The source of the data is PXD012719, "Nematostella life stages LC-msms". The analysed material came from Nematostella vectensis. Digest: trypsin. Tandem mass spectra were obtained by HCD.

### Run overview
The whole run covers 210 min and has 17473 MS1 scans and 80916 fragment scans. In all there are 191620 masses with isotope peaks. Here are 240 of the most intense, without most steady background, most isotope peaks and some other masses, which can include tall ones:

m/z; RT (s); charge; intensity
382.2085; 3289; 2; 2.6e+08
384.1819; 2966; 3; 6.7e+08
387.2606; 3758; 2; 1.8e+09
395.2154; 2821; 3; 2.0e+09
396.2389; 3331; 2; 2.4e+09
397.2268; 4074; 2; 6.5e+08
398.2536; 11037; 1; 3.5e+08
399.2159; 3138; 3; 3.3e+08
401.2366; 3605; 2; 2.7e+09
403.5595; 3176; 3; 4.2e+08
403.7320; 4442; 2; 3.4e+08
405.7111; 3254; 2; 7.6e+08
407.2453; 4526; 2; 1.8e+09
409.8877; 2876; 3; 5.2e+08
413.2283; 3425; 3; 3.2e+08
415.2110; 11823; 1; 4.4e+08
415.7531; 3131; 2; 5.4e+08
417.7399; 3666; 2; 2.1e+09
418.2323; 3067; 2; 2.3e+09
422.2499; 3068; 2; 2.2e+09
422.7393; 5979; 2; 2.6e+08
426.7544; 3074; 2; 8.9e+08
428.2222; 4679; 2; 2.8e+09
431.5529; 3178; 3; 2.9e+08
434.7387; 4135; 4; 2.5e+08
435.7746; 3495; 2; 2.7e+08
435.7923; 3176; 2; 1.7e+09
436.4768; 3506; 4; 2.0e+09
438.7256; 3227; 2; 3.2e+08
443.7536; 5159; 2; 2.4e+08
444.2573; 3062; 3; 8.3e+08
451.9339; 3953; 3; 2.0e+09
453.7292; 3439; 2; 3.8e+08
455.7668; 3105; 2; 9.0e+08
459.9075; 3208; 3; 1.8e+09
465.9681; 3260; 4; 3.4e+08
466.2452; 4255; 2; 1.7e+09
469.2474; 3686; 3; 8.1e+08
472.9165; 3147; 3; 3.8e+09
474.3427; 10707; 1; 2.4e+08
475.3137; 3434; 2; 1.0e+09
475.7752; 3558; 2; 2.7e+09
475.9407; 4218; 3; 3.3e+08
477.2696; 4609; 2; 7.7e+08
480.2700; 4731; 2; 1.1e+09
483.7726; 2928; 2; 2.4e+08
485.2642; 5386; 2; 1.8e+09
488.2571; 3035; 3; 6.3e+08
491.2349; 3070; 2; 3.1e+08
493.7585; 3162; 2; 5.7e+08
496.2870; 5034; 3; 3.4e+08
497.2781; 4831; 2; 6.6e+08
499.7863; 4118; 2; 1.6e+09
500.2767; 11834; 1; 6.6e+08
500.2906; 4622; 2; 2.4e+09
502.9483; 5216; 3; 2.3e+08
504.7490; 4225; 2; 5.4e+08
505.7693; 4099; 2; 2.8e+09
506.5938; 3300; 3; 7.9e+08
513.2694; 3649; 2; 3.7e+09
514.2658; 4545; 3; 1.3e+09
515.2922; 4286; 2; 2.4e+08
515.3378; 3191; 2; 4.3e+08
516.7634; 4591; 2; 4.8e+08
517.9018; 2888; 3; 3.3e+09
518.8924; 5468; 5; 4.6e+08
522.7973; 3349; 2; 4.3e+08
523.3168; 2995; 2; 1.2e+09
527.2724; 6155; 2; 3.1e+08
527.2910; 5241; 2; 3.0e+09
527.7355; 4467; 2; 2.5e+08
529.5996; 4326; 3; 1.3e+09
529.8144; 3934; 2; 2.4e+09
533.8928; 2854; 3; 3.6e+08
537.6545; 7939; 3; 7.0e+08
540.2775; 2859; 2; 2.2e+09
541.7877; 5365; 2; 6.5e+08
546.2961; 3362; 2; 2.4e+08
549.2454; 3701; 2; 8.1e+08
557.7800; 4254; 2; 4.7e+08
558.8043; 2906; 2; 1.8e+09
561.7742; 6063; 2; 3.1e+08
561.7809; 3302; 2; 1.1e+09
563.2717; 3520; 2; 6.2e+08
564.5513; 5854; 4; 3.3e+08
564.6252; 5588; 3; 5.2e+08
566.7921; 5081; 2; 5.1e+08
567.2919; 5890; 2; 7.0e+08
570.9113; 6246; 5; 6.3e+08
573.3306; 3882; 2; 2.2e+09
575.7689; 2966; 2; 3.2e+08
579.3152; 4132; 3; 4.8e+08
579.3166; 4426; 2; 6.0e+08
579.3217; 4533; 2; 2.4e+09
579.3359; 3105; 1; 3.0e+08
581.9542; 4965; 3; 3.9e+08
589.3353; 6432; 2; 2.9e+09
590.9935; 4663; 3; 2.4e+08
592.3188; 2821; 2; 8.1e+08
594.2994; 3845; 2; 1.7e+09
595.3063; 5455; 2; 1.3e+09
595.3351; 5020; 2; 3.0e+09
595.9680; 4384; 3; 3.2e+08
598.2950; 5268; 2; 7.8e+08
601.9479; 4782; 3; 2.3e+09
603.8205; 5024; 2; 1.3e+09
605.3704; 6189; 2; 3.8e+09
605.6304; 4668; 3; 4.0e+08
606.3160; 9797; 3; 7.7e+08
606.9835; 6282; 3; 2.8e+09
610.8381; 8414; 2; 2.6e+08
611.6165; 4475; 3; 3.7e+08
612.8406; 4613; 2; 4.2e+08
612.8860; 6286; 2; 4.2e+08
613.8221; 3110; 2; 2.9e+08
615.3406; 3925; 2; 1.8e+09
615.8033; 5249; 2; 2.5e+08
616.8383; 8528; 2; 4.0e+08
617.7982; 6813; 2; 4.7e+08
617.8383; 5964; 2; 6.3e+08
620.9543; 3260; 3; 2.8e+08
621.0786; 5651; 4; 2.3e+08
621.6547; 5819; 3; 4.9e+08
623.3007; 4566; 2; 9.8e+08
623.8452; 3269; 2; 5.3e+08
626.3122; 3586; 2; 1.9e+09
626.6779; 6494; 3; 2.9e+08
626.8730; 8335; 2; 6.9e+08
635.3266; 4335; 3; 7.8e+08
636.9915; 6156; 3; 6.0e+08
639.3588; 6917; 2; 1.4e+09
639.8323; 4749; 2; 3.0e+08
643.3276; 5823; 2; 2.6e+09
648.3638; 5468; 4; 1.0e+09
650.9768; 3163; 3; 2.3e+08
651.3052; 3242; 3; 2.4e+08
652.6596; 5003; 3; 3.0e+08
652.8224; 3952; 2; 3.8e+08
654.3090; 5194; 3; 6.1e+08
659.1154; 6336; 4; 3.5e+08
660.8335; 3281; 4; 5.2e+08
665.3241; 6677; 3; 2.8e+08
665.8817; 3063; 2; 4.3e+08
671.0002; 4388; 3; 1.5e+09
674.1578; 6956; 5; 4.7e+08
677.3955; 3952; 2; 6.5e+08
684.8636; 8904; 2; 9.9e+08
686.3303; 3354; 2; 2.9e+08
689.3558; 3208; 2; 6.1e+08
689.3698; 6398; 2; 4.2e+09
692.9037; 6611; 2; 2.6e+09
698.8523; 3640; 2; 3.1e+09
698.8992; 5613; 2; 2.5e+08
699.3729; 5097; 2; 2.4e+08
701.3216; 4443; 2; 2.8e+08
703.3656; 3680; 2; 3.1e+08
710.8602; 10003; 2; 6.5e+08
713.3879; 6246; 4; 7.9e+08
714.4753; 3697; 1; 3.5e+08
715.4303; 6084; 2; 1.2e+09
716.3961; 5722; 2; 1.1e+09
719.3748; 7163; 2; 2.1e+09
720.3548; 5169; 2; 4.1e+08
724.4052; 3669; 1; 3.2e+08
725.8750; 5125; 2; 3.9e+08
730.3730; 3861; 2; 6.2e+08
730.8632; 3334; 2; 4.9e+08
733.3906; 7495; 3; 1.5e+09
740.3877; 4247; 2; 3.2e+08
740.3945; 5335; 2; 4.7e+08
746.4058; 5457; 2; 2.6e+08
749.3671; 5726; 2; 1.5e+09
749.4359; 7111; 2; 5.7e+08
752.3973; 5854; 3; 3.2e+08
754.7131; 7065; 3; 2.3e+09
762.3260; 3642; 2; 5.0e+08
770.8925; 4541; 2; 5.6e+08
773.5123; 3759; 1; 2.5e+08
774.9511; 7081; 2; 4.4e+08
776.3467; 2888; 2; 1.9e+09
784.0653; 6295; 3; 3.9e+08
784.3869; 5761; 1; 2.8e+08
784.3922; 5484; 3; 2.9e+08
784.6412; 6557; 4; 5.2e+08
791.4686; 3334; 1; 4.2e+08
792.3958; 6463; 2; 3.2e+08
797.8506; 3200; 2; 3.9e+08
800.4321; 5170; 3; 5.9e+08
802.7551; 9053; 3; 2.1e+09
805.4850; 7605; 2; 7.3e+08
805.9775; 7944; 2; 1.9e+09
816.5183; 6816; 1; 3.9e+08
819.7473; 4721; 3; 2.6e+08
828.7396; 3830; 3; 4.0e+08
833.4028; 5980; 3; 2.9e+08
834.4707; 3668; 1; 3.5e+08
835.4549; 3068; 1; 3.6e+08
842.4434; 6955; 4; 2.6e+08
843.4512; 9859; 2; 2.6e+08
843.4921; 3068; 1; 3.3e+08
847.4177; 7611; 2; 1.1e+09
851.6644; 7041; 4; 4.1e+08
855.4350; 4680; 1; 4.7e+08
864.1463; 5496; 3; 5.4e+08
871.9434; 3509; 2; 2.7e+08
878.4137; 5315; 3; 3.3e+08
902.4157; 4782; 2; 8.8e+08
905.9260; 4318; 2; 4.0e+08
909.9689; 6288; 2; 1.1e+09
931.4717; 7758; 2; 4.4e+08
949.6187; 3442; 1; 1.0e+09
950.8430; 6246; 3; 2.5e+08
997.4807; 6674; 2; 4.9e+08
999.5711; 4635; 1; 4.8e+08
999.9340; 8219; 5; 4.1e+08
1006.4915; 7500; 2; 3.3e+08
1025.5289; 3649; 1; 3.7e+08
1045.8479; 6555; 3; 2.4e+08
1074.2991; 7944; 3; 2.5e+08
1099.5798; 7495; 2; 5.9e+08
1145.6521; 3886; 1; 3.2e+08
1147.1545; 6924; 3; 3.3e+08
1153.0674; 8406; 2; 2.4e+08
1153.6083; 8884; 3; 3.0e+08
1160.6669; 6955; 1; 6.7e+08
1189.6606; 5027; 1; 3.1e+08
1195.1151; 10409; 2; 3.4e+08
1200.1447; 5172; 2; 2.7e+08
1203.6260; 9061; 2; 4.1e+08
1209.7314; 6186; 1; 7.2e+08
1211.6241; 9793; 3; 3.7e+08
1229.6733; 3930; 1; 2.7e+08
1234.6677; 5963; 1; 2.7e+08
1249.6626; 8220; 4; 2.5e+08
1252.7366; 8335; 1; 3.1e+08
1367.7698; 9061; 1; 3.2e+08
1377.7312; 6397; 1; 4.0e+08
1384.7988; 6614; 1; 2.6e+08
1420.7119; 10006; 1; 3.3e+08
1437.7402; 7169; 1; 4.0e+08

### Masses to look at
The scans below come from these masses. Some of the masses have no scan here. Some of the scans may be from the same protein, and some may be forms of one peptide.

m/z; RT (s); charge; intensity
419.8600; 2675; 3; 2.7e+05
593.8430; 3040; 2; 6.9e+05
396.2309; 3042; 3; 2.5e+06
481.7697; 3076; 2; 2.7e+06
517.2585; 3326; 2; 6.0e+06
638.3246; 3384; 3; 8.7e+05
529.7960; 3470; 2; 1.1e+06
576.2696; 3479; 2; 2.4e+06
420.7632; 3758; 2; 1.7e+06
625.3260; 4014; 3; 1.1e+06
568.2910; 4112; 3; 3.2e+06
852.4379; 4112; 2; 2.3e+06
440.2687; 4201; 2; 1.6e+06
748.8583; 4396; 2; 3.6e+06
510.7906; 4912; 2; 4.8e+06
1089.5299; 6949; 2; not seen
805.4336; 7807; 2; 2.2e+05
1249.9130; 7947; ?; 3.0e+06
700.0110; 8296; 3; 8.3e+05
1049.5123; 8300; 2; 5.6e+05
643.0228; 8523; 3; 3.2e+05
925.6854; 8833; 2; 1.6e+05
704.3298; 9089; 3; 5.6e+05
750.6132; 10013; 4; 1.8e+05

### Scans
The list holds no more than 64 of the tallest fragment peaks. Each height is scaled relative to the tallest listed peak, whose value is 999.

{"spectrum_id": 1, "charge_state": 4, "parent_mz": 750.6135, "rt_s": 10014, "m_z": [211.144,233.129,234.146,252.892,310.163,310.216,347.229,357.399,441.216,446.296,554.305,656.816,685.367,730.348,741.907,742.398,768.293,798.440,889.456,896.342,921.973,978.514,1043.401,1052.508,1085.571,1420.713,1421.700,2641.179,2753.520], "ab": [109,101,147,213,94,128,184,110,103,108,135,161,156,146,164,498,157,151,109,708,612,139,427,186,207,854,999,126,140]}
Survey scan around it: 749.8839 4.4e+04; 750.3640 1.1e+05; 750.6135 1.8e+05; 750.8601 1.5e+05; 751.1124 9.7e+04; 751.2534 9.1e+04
Match: unassigned

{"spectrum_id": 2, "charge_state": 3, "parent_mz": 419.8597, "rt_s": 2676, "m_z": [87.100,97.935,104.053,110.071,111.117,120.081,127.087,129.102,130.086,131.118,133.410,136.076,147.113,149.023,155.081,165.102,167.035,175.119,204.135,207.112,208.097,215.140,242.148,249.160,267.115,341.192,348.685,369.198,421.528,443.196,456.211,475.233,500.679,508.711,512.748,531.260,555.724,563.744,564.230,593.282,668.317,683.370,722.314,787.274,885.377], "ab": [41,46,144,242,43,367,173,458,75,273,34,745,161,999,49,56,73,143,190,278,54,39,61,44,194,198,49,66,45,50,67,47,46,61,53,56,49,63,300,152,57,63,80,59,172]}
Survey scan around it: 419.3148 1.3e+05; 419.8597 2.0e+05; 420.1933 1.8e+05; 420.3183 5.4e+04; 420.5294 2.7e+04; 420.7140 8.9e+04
Match: LQMYEHDHGK
Assignment confidence: very strong
Fragment assignments: 136.076 [imm(Y)]; 129.102 [y1-H2O]; 564.230 [y9-NH3 2+]; 110.071 [imm(H)]; 341.192 [y3]; 204.135 [y2]; 885.377 [y7]; 147.113 [y1]; 593.282 [y5]; 104.053 [imm(M)]; 722.314 [y6]; 130.086 [y1-NH3]; 456.211 [y4]; 563.744 [y9-H2O 2+]; 242.148 [b2]; 508.711 [y8 2+]; 443.196 [y7 2+]

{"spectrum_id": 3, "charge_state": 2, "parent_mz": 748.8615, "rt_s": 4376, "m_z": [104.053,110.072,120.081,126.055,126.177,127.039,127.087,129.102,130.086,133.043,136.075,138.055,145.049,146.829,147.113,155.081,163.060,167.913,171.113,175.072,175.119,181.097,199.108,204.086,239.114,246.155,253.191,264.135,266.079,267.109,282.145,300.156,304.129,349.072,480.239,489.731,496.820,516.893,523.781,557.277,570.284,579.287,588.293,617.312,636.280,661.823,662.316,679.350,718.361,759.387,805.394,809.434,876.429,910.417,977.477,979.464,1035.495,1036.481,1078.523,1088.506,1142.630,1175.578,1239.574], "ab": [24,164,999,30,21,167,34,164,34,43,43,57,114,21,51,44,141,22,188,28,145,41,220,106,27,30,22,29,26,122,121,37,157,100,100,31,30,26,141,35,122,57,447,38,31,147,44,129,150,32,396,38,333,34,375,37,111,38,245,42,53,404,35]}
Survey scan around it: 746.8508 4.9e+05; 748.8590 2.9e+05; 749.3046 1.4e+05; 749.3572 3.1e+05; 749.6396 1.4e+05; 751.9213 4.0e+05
Match: SSFPTTASTNAWAR
Assignment confidence: very strong
Fragment assignments: 120.081 [imm(F)]; 588.293 [y11 2+]; 1175.578 [y11]; 805.394 [y7]; 977.477 [y9]; 876.429 [y8]; 1078.523 [y10]; 199.108 [int. PT]; 171.113 [int. PT-CO]; 304.129 [b3-H2O]; 718.361 [y6]; 661.823 [y12 2+]; 175.119 [y1]; 282.145 [int. PTT-H2O]; 480.239 [y9-H2O 2+]; 579.287 [y11-H2O 2+]; 181.097 [int. PT-H2O]; 617.312 [y5]; 300.156 [int. PTT]; 246.155 [y2]; 175.072 [b2]

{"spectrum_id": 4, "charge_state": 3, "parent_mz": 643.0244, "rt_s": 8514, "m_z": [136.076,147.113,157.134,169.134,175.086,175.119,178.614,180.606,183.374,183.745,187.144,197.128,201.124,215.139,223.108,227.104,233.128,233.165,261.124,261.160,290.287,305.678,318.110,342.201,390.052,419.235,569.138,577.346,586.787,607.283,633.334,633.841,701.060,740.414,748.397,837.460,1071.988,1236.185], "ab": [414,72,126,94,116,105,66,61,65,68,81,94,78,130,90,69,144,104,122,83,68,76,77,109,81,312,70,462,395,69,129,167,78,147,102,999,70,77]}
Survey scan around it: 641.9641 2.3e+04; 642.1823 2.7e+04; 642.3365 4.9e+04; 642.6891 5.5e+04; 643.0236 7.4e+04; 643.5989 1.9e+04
Match: no confident match

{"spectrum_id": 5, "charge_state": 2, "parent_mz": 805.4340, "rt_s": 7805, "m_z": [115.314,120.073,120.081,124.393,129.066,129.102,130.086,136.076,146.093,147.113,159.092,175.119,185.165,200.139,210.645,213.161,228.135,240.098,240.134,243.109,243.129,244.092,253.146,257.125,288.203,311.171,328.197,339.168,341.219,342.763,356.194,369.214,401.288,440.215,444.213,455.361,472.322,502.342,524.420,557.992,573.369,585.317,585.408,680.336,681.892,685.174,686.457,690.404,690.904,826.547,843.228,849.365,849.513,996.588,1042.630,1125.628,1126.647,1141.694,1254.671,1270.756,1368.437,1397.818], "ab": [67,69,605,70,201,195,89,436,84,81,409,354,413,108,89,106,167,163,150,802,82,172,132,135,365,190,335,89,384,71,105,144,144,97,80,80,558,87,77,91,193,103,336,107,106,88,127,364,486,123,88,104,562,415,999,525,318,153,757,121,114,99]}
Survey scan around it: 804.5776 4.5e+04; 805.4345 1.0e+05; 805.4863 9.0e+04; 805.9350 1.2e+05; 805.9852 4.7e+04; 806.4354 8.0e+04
Match: AGNIEEFYIATILR
Assignment confidence: very strong
Fragment assignments: 243.109 [b3]; 1254.671 [y10]; 120.081 [imm(F)]; 849.513 [y7]; 1125.628 [y9]; 136.076 [imm(Y)]; 996.588 [y8]; 288.203 [y2]; 175.119 [y1]; 328.197 [a4]; 129.066 [b2]; 573.369 [y5]; 228.135 [int. NI]; 401.288 [y3]; 686.457 [y6]; 200.139 [int. NI-CO]; 356.194 [b4]; 339.168 [b4-NH3]

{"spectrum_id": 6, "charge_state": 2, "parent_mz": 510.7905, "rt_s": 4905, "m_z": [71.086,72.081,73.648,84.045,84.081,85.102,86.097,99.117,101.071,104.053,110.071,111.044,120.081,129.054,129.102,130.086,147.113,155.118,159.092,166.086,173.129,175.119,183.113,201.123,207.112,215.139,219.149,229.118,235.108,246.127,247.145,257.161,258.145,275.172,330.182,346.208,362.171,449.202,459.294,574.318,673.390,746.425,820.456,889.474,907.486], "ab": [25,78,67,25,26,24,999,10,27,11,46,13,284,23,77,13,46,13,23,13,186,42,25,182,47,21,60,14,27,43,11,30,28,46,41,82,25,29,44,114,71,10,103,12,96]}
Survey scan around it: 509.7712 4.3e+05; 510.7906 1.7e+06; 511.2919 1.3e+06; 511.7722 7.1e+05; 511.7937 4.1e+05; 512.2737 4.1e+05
Match: ISFVDIAQK
Assignment confidence: very strong
Fragment assignments: 86.097 [imm(L/I)]; 120.081 [imm(F)]; 173.129 [a2]; 201.123 [b2]; 574.318 [y5]; 820.456 [y7]; 907.486 [y8]; 346.208 [y3]; 72.081 [imm(V)]; 129.102 [y1-H2O]; 673.390 [y6]; 219.149 [int. FV-CO]; 207.112 [int. SF-CO]; 147.113 [y1]; 275.172 [y2]; 459.294 [y4]; 330.182 [b3-H2O]; 257.161 [y2-H2O]; 449.202 [int. SFVD]; 258.145 [y2-NH3]; 235.108 [int. SF]; 101.071 [imm(Q)]; 84.081 [imm(K-NH3)]; 362.171 [int. FVD]; 84.045 [imm(Q-NH3)]; 183.113 [b2-H2O]; 229.118 [int. DI]; 130.086 [y1-NH3]; 889.474 [y8-H2O]; 247.145 [int. FV]

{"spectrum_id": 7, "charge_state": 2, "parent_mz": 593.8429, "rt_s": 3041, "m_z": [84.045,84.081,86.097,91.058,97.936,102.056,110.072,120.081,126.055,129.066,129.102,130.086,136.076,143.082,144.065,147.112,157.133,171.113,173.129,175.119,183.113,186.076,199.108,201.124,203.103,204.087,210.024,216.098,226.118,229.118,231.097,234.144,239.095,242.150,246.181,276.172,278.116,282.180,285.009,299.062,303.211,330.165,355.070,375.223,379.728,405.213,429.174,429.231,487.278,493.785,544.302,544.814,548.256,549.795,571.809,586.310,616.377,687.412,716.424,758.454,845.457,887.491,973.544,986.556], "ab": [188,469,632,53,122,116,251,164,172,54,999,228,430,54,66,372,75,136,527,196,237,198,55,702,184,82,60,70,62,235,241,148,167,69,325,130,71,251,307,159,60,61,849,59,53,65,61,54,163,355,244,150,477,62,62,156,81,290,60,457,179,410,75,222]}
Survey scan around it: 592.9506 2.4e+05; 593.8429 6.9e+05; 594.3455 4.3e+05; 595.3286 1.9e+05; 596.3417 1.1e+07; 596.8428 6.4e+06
Match: VTVEAAEAIRK
Assignment confidence: very strong
Fragment assignments: 129.102 [y1-H2O]; 201.124 [b2]; 86.097 [imm(L/I)]; 173.129 [a2]; 84.081 [imm(K-NH3)]; 758.454 [y7]; 887.491 [y8]; 147.112 [y1]; 493.785 [y9 2+]; 687.412 [y6]; 282.180 [b3-H2O]; 544.302 [y10 2+]; 183.113 [b2-H2O]; 130.086 [y1-NH3]; 986.556 [y9]; 84.045 [imm(E-H2O)]; 102.056 [imm(E)]; 616.377 [y5]; 330.165 [int. TVE]; 303.211 [y2]; 429.231 [b4]; 379.728 [y7 2+]

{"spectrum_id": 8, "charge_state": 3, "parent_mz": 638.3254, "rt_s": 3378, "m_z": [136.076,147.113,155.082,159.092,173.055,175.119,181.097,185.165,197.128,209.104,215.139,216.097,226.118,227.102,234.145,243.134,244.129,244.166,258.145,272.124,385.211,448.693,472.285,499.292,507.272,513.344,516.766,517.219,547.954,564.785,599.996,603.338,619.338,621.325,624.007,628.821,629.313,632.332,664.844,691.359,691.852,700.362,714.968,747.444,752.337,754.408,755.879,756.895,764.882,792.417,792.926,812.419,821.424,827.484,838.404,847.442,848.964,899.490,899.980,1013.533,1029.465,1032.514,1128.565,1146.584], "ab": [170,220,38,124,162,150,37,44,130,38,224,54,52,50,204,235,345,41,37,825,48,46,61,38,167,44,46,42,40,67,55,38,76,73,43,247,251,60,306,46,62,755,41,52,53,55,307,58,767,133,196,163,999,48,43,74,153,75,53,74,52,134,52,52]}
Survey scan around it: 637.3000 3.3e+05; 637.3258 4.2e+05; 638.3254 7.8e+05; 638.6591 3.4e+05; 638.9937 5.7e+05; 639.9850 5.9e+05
Match: DGVIEASIDHEKGTVQSK
Assignment confidence: very strong
Fragment assignments: 821.424 [y15 2+]; 272.124 [b3]; 764.882 [y14 2+]; 700.362 [y13 2+]; 244.129 [a3]; 755.879 [y14-H2O 2+]; 664.844 [y12 2+]; 243.134 [int. IE]; 215.139 [int. IE-CO]; 147.113 [y1]; 234.145 [y2]; 507.272 [y9 2+]; 812.419 [y15-H2O 2+]; 173.055 [b2]; 619.338 [y6]; 1013.533 [y9]; 621.325 [y11 2+]; 564.785 [y10 2+]; 691.852 [y13-NH3 2+]; 216.097 [int. QS]; 1128.565 [y10]; 385.211 [b4]; 691.359 [y13-H2O 2+]; 547.954 [y15 3+]; 258.145 [int. EK]

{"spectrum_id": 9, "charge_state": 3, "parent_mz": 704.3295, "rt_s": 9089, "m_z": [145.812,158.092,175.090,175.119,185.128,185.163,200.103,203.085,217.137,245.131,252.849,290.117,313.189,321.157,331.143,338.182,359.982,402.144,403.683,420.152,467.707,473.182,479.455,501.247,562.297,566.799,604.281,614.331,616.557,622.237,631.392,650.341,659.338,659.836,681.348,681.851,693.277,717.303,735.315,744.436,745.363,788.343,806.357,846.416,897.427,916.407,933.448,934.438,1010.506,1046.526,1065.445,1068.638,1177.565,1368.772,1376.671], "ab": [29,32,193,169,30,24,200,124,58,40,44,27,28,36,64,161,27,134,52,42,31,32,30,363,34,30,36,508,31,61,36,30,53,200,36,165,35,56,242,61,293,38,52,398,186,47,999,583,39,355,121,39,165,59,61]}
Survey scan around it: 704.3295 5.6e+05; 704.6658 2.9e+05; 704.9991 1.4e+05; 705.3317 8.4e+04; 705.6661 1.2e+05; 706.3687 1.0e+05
Match: AMSC(+57.02)TAIAQMLSTMLYYR
Assignment confidence: very strong
Fragment assignments: 933.448 [y7]; 614.331 [y4]; 846.416 [y6]; 501.247 [y3]; 1046.526 [y8]; 745.363 [y5]; 735.315 [b7]; 200.103 [int. AQ]; 175.090 [a2]; 175.119 [y1]; 1177.565 [y9]; 338.182 [y2]; 203.085 [b2]; 1065.445 [b10]; 331.143 [int. AQM]; 1376.671 [y11]; 622.237 [b6]; 217.137 [int. ML-CO]; 717.303 [b7-H2O]; 806.357 [b8]; 916.407 [b9-H2O]; 420.152 [int. SC(+57.02)TA]; 245.131 [int. ML]; 788.343 [b8-H2O]; 321.157 [y2-NH3]; 158.092 [y1-NH3]; 185.128 [int. AI]; 313.189 [int. IAQ]; 290.117 [b3]

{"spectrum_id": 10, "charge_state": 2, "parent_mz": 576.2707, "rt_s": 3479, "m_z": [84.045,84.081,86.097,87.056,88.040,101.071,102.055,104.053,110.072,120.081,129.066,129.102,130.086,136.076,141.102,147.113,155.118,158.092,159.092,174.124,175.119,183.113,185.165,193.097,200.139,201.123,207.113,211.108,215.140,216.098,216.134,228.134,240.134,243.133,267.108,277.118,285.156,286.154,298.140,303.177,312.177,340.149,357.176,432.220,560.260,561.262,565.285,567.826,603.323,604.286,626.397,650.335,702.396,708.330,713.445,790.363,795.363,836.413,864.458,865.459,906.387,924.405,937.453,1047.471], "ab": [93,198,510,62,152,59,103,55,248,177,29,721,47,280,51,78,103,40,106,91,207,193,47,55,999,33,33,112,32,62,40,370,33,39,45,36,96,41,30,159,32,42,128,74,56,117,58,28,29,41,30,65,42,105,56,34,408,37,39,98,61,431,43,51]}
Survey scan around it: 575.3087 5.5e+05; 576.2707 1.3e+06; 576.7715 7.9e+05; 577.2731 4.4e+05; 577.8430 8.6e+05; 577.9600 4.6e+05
Match: NLESFEEQR
Assignment confidence: very strong
Fragment assignments: 200.139 [a2]; 86.097 [imm(L/I)]; 924.405 [y7]; 795.363 [y6]; 228.134 [b2]; 175.119 [y1]; 120.081 [imm(F)]; 303.177 [y2]; 357.176 [b3]; 561.262 [y4]; 211.108 [b2-NH3]; 708.330 [y5]; 102.055 [imm(E)]; 84.045 [imm(E-H2O)]; 432.220 [y3]; 87.056 [a1]; 906.387 [y7-H2O]; 101.071 [imm(Q)]; 340.149 [b3-NH3]; 286.154 [y2-NH3]; 158.092 [y1-NH3]; 243.133 [int. LE]; 277.118 [int. FE]; 215.140 [int. LE-CO]

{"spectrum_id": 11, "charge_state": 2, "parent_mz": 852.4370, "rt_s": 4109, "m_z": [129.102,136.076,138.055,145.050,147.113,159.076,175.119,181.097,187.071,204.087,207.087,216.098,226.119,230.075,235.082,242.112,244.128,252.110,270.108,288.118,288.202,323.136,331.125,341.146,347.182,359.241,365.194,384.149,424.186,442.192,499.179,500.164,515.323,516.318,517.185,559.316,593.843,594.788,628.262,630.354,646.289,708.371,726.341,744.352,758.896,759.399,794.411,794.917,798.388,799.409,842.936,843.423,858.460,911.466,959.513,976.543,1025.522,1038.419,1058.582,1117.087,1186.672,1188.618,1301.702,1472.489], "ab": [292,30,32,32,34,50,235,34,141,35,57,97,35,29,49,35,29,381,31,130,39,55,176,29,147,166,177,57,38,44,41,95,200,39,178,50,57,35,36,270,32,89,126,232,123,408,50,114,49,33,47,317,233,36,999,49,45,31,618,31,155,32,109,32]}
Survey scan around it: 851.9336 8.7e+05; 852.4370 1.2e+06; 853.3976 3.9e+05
Match: DATNDKVTVEAAEAIR at M+1
Assignment confidence: very strong
Fragment assignments: 959.513 [y9]; 1058.582 [y10]; 759.399 [y7]; 843.423 [parent-NH3 2+]; 630.354 [y6]; 175.119 [y1]; 858.460 [y8]; 744.352 [b7]; 517.185 [b5]; 331.125 [int. TND]; 359.241 [y3]; 1186.672 [y11]; 187.071 [b2]; 288.118 [b3]; 726.341 [b7-H2O]; 758.896 [y14 2+]; 794.917 [y15 2+ isotope]; 1301.702 [y12]; 216.098 [int. TN]; 500.164 [b5-NH3]; 708.371 [y13 2+]; 384.149 [b4-H2O]; 593.843 [y11 2+]; 794.411 [y15 2+]; 159.076 [a2]; 559.316 [y5]; 842.936 [parent-H2O 2+]; 499.179 [b5-H2O]; 288.202 [y2]; 628.262 [b6-NH3]; 270.108 [b3-H2O]; 230.075 [int. ND]; 244.128 [int. DK]

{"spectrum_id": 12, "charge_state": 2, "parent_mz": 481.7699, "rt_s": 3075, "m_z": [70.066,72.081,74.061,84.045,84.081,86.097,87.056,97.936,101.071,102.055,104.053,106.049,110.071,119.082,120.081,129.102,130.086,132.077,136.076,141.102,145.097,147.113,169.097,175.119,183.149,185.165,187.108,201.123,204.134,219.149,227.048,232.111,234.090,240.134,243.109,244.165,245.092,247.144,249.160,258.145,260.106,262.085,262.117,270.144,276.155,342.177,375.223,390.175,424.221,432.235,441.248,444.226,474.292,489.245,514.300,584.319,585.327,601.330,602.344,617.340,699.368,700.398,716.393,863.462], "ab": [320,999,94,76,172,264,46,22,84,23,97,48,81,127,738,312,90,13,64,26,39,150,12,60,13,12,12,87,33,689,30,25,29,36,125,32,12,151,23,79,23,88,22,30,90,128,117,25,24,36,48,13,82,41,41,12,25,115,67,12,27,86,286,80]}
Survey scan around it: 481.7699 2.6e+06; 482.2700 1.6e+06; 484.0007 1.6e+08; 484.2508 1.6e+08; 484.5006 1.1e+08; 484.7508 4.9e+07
Match: VFNQVVEK
Assignment confidence: very strong
Fragment assignments: 72.081 [imm(V)]; 120.081 [imm(F)]; 219.149 [a2]; 129.102 [y1-H2O]; 716.393 [y6]; 84.081 [imm(K-NH3)]; 247.144 [b2]; 147.113 [y1]; 342.177 [int. NQV]; 243.109 [int. NQ]; 375.223 [y3]; 130.086 [y1-NH3]; 276.155 [y2]; 101.071 [imm(Q)]; 474.292 [y4]; 863.462 [y7]; 258.145 [y2-H2O]; 84.045 [imm(E-H2O)]; 441.248 [int. NQVV]; 87.056 [imm(N)]; 489.245 [b4]; 432.235 [y7 2+]; 699.368 [y6-NH3]; 585.327 [y5-NH3]; 390.175 [int. FNQ]; 102.055 [imm(E)]; 262.117 [int. FN]

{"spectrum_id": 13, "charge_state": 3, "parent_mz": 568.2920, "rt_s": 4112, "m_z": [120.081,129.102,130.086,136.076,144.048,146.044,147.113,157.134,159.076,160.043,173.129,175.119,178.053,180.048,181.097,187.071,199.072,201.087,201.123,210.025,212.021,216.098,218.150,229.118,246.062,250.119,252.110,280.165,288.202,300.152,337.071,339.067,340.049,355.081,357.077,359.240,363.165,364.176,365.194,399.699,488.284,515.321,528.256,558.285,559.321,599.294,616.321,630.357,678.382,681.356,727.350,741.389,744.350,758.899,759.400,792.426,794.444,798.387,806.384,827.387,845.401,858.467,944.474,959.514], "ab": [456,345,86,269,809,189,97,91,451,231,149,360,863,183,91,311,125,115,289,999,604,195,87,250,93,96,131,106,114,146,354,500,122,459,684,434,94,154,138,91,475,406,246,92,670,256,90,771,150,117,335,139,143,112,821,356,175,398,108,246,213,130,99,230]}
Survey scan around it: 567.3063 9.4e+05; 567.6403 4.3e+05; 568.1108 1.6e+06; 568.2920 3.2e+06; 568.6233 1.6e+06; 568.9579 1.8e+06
Match: DATNDKVTVEAAEAIR
Assignment confidence: very strong
Fragment assignments: 759.400 [y7]; 630.357 [y6]; 559.321 [y5]; 488.284 [y4]; 159.076 [a2]; 359.240 [y3]; 175.119 [y1]; 187.071 [b2]; 599.294 [b12-H2O 2+]; 528.256 [b10-H2O 2+]; 827.387 [b8-H2O]; 959.514 [y9]; 845.401 [b8]; 744.350 [b7]; 741.389 [y7-H2O]; 858.467 [y8]; 288.202 [y2]; 758.899 [y14 2+]; 280.165 [y5 2+]; 944.474 [b9]

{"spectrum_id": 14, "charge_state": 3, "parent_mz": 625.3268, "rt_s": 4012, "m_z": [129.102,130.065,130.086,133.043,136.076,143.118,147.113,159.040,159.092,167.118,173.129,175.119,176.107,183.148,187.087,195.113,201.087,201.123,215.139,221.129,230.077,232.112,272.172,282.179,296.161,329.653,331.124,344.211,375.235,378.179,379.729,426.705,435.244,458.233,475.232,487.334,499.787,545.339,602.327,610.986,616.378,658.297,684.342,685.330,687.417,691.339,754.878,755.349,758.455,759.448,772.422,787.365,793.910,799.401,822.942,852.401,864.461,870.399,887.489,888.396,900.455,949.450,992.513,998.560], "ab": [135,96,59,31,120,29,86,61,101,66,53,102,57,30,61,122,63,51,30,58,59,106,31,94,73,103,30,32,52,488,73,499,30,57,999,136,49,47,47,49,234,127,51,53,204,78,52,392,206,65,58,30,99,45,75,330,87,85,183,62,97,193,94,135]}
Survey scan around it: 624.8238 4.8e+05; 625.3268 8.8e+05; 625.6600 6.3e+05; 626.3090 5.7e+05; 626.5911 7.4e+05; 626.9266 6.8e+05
Against scan 7, this peptide measures about 687.29 Da heavier. Recurring here: scan 7's y1, y5, y6, y7, y7 2+ and y8. Moved by the same mass: scan 7's b2 to 888.396 (b8 here).
Match: (+43.01)-DATNDKVTVEAAEAIRK
Assignment confidence: moderate
Fragment assignments: 616.378 [y5]; 758.455 [y7]; 687.417 [y6]; 887.489 [y8]; 487.334 [y4]; 129.102 [y1-H2O]; 147.113 [y1]; 870.399 [b8-H2O]; 822.942 [y15 2+]; 379.729 [y7 2+]; 888.396 [b8]; 159.040 [b1]; 230.077 [b2]; 130.086 [y1-NH3]; 772.422 [y14 2+]; 344.211 [y6 2+]; 435.244 [y8-H2O 2+]; 331.124 [b3]; 787.365 [b7]

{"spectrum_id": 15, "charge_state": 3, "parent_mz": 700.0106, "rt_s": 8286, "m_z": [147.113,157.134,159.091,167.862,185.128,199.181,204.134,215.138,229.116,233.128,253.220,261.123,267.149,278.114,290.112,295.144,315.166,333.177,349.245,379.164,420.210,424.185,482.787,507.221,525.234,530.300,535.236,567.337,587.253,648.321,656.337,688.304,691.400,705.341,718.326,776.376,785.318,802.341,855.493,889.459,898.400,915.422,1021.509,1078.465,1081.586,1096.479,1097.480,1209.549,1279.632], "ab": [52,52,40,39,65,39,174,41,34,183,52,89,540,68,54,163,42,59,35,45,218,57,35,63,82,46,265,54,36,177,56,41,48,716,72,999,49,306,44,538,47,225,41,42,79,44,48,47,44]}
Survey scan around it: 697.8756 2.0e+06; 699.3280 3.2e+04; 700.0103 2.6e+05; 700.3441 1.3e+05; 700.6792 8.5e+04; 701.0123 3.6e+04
Match: FFPYYTYNILAGLDSEGK
Assignment confidence: very strong
Fragment assignments: 776.376 [y8]; 705.341 [y7]; 267.149 [a2]; 889.459 [y9]; 802.341 [int. PYYTYN]; 535.236 [y5]; 420.210 [y4]; 233.128 [int. PY-CO]; 648.321 [y6]; 204.134 [y2]; 295.144 [b2]; 261.123 [int. PY]; 525.234 [int. PYYT]; 718.326 [b5]; 278.114 [int. YN]; 185.128 [int. LA]; 333.177 [y3]; 424.185 [int. PYY]; 147.113 [y1]; 157.134 [int. LA-CO]; 1097.480 [b8 isotope]; 1209.549 [b9]; 379.164 [int. TYN]; 1096.479 [b8]; 1279.632 [y12]; 315.166 [y3-H2O]; 1078.465 [b8-H2O]; 688.304 [y7-NH3]; 229.116 [int. LD]

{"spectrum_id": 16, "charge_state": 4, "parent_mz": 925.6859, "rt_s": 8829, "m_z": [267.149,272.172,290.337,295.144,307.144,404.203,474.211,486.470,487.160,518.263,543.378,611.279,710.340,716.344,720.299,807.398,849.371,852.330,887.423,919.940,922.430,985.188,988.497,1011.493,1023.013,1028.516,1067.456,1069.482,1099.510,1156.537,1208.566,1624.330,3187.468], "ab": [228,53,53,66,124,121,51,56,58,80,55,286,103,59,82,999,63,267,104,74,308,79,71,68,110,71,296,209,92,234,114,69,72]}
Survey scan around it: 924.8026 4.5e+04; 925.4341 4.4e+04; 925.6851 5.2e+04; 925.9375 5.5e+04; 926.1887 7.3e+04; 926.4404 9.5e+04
Match: FFPYYTYNILAGLDSEGKGC(+57.02)VFSFDPVGSYER at M+1
Assignment confidence: weak
Fragment assignments: 807.398 [y7]; 922.430 [y8]; 611.279 [y5]; 1156.537 [y10]; 267.149 [a2]; 1069.482 [y9]; 404.203 [y7 2+]; 710.340 [y6]; 295.144 [b2]

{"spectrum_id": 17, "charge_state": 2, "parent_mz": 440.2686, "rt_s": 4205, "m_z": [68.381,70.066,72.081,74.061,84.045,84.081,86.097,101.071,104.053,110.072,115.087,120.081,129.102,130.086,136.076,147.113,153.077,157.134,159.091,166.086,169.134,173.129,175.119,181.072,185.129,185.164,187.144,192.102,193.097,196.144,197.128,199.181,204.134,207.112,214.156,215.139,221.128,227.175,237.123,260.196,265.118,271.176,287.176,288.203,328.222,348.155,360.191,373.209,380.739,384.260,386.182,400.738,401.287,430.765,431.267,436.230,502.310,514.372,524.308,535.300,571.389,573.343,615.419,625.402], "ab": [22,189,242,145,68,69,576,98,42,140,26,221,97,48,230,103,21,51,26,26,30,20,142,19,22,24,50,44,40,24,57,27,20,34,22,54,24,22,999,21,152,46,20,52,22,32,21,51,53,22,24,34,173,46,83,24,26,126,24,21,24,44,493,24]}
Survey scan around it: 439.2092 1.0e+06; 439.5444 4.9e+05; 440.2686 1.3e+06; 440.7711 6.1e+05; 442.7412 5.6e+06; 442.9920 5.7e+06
Match: TYTIIIR
Assignment confidence: very strong
Fragment assignments: 237.123 [a2]; 86.097 [imm(L/I)]; 615.419 [y5]; 136.076 [imm(Y)]; 401.287 [y3]; 265.118 [b2]; 74.061 [a1]; 175.119 [y1]; 514.372 [y4]; 431.267 [parent-H2O 2+]; 197.128 [int. TI-H2O]; 215.139 [int. TI]; 380.739 [y6-H2O 2+]; 288.203 [y2]; 187.144 [int. TI-CO]; 271.176 [y2-NH3]; 348.155 [b3-H2O]; 199.181 [int. II-CO]; 328.222 [int. TII]; 227.175 [int. II]; 384.260 [y3-NH3]

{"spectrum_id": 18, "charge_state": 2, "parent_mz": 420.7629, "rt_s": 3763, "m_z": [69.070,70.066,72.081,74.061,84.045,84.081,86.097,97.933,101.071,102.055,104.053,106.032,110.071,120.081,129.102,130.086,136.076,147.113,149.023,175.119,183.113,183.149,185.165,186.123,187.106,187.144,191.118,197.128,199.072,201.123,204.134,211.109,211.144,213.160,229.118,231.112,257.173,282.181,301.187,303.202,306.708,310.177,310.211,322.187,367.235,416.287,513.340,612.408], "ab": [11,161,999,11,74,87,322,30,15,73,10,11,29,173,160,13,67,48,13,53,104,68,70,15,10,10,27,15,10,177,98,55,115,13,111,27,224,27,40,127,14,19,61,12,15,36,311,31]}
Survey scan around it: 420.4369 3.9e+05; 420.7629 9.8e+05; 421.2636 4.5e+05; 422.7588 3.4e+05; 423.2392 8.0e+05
Match: EVVPLVGK
Assignment confidence: very strong
Fragment assignments: 72.081 [imm(V)]; 86.097 [imm(L/I)]; 513.340 [y5]; 257.173 [y5 2+]; 201.123 [a2]; 70.066 [imm(P)]; 129.102 [y1-H2O]; 303.202 [y3]; 211.144 [int. PL]; 229.118 [b2]; 204.134 [y2]; 84.081 [imm(K-NH3)]; 84.045 [imm(E-H2O)]; 102.055 [a1]; 185.165 [int. LV-CO]; 183.149 [int. PL-CO]; 310.211 [int. VPL]; 211.109 [b2-H2O]; 147.113 [y1]; 416.287 [y4]; 612.408 [y6]; 310.177 [b3-H2O]; 367.235 [int. PLVG]; 197.128 [int. VP]; 186.123 [y2-H2O]; 306.708 [y6 2+]; 213.160 [int. LV]; 130.086 [y1-NH3]; 187.106 [y2-NH3]

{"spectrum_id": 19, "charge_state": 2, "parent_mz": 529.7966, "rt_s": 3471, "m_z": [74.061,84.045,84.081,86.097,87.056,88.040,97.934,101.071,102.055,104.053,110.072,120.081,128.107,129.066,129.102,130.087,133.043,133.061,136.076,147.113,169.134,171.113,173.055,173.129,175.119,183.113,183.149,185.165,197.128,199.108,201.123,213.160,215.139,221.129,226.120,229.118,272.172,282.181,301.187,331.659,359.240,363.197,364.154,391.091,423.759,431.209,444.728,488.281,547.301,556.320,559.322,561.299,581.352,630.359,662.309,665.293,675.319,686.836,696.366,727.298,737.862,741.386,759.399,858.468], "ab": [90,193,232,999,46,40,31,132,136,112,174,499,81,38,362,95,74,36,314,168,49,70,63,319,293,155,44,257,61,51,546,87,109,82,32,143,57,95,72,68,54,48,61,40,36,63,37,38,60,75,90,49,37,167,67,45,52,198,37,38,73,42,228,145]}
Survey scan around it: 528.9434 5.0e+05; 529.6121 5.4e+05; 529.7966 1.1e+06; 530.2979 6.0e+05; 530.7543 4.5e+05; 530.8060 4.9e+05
Compared with scan 7, the neutral mass is about 128.09 Da lighter. Recurring here: scan 7's b2. Moved by the same mass: scan 7's y2 to 175.119 (y1 here), y5 to 488.281 (y4 here), y6 to 559.322 (y5 here), y7 to 630.359 (y6 here), y8 to 759.399 (y7 here).
Match: VTVEAAEAIR
Assignment confidence: very strong
Fragment assignments: 86.097 [imm(L/I)]; 201.123 [b2]; 173.129 [a2]; 175.119 [y1]; 759.399 [y7]; 84.045 [imm(E-H2O)]; 630.359 [y6]; 183.113 [b2-H2O]; 858.468 [y8]; 102.055 [imm(E)]; 282.181 [b3-H2O]; 74.061 [imm(T)]; 559.322 [y5]; 359.240 [y3]; 741.386 [y7-H2O]; 488.281 [y4]

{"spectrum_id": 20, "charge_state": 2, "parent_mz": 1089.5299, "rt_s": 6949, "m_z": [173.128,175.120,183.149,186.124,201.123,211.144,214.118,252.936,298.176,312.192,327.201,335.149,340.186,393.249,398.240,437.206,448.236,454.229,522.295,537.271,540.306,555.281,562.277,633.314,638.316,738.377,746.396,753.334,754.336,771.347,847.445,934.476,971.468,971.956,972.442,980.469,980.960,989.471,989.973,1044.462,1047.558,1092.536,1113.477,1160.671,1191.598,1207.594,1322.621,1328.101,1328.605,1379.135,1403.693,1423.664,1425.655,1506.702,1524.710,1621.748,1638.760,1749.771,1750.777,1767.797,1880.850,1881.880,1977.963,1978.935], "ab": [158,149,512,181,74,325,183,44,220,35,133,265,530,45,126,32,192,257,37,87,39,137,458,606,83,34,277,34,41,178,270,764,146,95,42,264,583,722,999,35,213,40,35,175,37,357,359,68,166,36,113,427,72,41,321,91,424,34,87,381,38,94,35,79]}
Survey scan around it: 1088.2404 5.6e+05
Match: SLPIENTTDC(+57.02)LSTLANLC(+57.02)R
Assignment confidence: very strong
Fragment assignments: 989.973 [y17 2+ isotope]; 934.476 [y8]; 989.471 [y17 2+]; 633.314 [y5]; 980.960 [y17-NH3 2+]; 340.186 [int. PIE]; 183.149 [int. LP-CO]; 562.277 [y4]; 1423.664 [y12]; 1638.760 [y14]; 1767.797 [y15]; 1322.621 [y11]; 1207.594 [y10]; 211.144 [int. LP]; 1524.710 [y13]; 746.396 [y6]; 847.445 [y7]; 335.149 [y2]; 980.469 [y17-H2O 2+]; 454.229 [int. PIEN]; 298.176 [b3]; 1047.558 [y9]; 448.236 [y3]; 173.128 [a2]; 175.120 [y1]; 971.468 [b9]; 1750.777 [y15-NH3]; 201.123 [b2]; 393.249 [b4-H2O]; 1506.702 [y13-H2O]; 540.306 [b5]; 522.295 [b5-H2O]; 1113.477 [b10-H2O]

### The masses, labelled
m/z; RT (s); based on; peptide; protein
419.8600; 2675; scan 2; LQMYEHDHGK; Proteasome subunit beta (A7SNR2)
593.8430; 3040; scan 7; VTVEAAEAIRK; Isocitrate dehydrogenase [NADP] (A7S2F7)
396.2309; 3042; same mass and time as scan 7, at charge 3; VTVEAAEAIRK; Isocitrate dehydrogenase [NADP] (A7S2F7)
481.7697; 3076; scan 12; VFNQVVEK; 26S proteasome regulatory subunit RPN3 (A7SQQ7)
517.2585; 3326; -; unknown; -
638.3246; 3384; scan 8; DGVIEASIDHEKGTVQSK; 26S proteasome regulatory subunit RPN3 (A7SQQ7)
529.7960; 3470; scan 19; VTVEAAEAIR; Isocitrate dehydrogenase [NADP] (A7S2F7)
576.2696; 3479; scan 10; NLESFEEQR; 26S proteasome regulatory subunit RPN3 (A7SQQ7)
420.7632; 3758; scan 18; EVVPLVGK; CYRIA/CYRIB Rac1 binding domain-containing protein (A7SA43)
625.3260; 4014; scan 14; (+43.01)-DATNDKVTVEAAEAIRK (uncertain); Isocitrate dehydrogenase [NADP] (A7S2F7), if the peptide is right
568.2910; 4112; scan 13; DATNDKVTVEAAEAIR; Isocitrate dehydrogenase [NADP] (A7S2F7)
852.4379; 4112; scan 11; DATNDKVTVEAAEAIR at M+1; Isocitrate dehydrogenase [NADP] (A7S2F7)
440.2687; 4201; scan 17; TYTIIIR; 26S proteasome regulatory subunit RPN3 (A7SQQ7)
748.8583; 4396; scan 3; SSFPTTASTNAWAR; 26S proteasome regulatory subunit RPN3 (A7SQQ7)
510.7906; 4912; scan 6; ISFVDIAQK; 26S proteasome regulatory subunit RPN3 (A7SQQ7)
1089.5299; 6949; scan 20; SLPIENTTDC(+57.02)LSTLANLC(+57.02)R; CYRIA/CYRIB Rac1 binding domain-containing protein (A7SA43)
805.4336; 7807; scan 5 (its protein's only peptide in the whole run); AGNIEEFYIATILR; non-specific serine/threonine protein kinase (A7SWI4) (rests on one peptide)
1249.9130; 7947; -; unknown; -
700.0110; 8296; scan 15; FFPYYTYNILAGLDSEGK; Proteasome subunit beta (A7SNR2)
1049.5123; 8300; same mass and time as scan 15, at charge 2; FFPYYTYNILAGLDSEGK; Proteasome subunit beta (A7SNR2)
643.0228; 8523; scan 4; unknown; -
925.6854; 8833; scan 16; FFPYYTYNILAGLDSEGKGC(+57.02)VFSFDPVGSYER at M+1 (uncertain); Proteasome subunit beta (A7SNR2), if the peptide is right
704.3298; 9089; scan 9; AMSC(+57.02)TAIAQMLSTMLYYR; Proteasome subunit beta (A7SNR2)
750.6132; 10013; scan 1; unknown; -

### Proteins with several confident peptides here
- Scans 2, 9 and 15: 3 peptides of Proteasome subunit beta (NEMVEDRAFT_v1g191787, A7SNR2). These scans cover residues 88-115 and 117-134 of its 229 residues. Scan 16 may belong here too.
- Scans 3, 6, 8, 10, 12 and 17: 6 peptides of 26S proteasome regulatory subunit RPN3 (NEMVEDRAFT_v1g233482, A7SQQ7). These scans cover residues 236-249, 336-343, 353-359, 379-387, 406-423 and 466-474 of its 495 residues.
- Scans 7, 11, 13 and 19: 3 peptides of Isocitrate dehydrogenase [NADP] (NEMVEDRAFT_v1g205753, A7S2F7). These scans cover residues 33-49 of its 392 residues. Scan 14 may belong here too.
- Scans 18 and 20: 2 peptides of CYRIA/CYRIB Rac1 binding domain-containing protein (NEMVEDRAFT_v1g237060, A7SA43). These scans cover residues 83-90 and 214-232 of its 325 residues.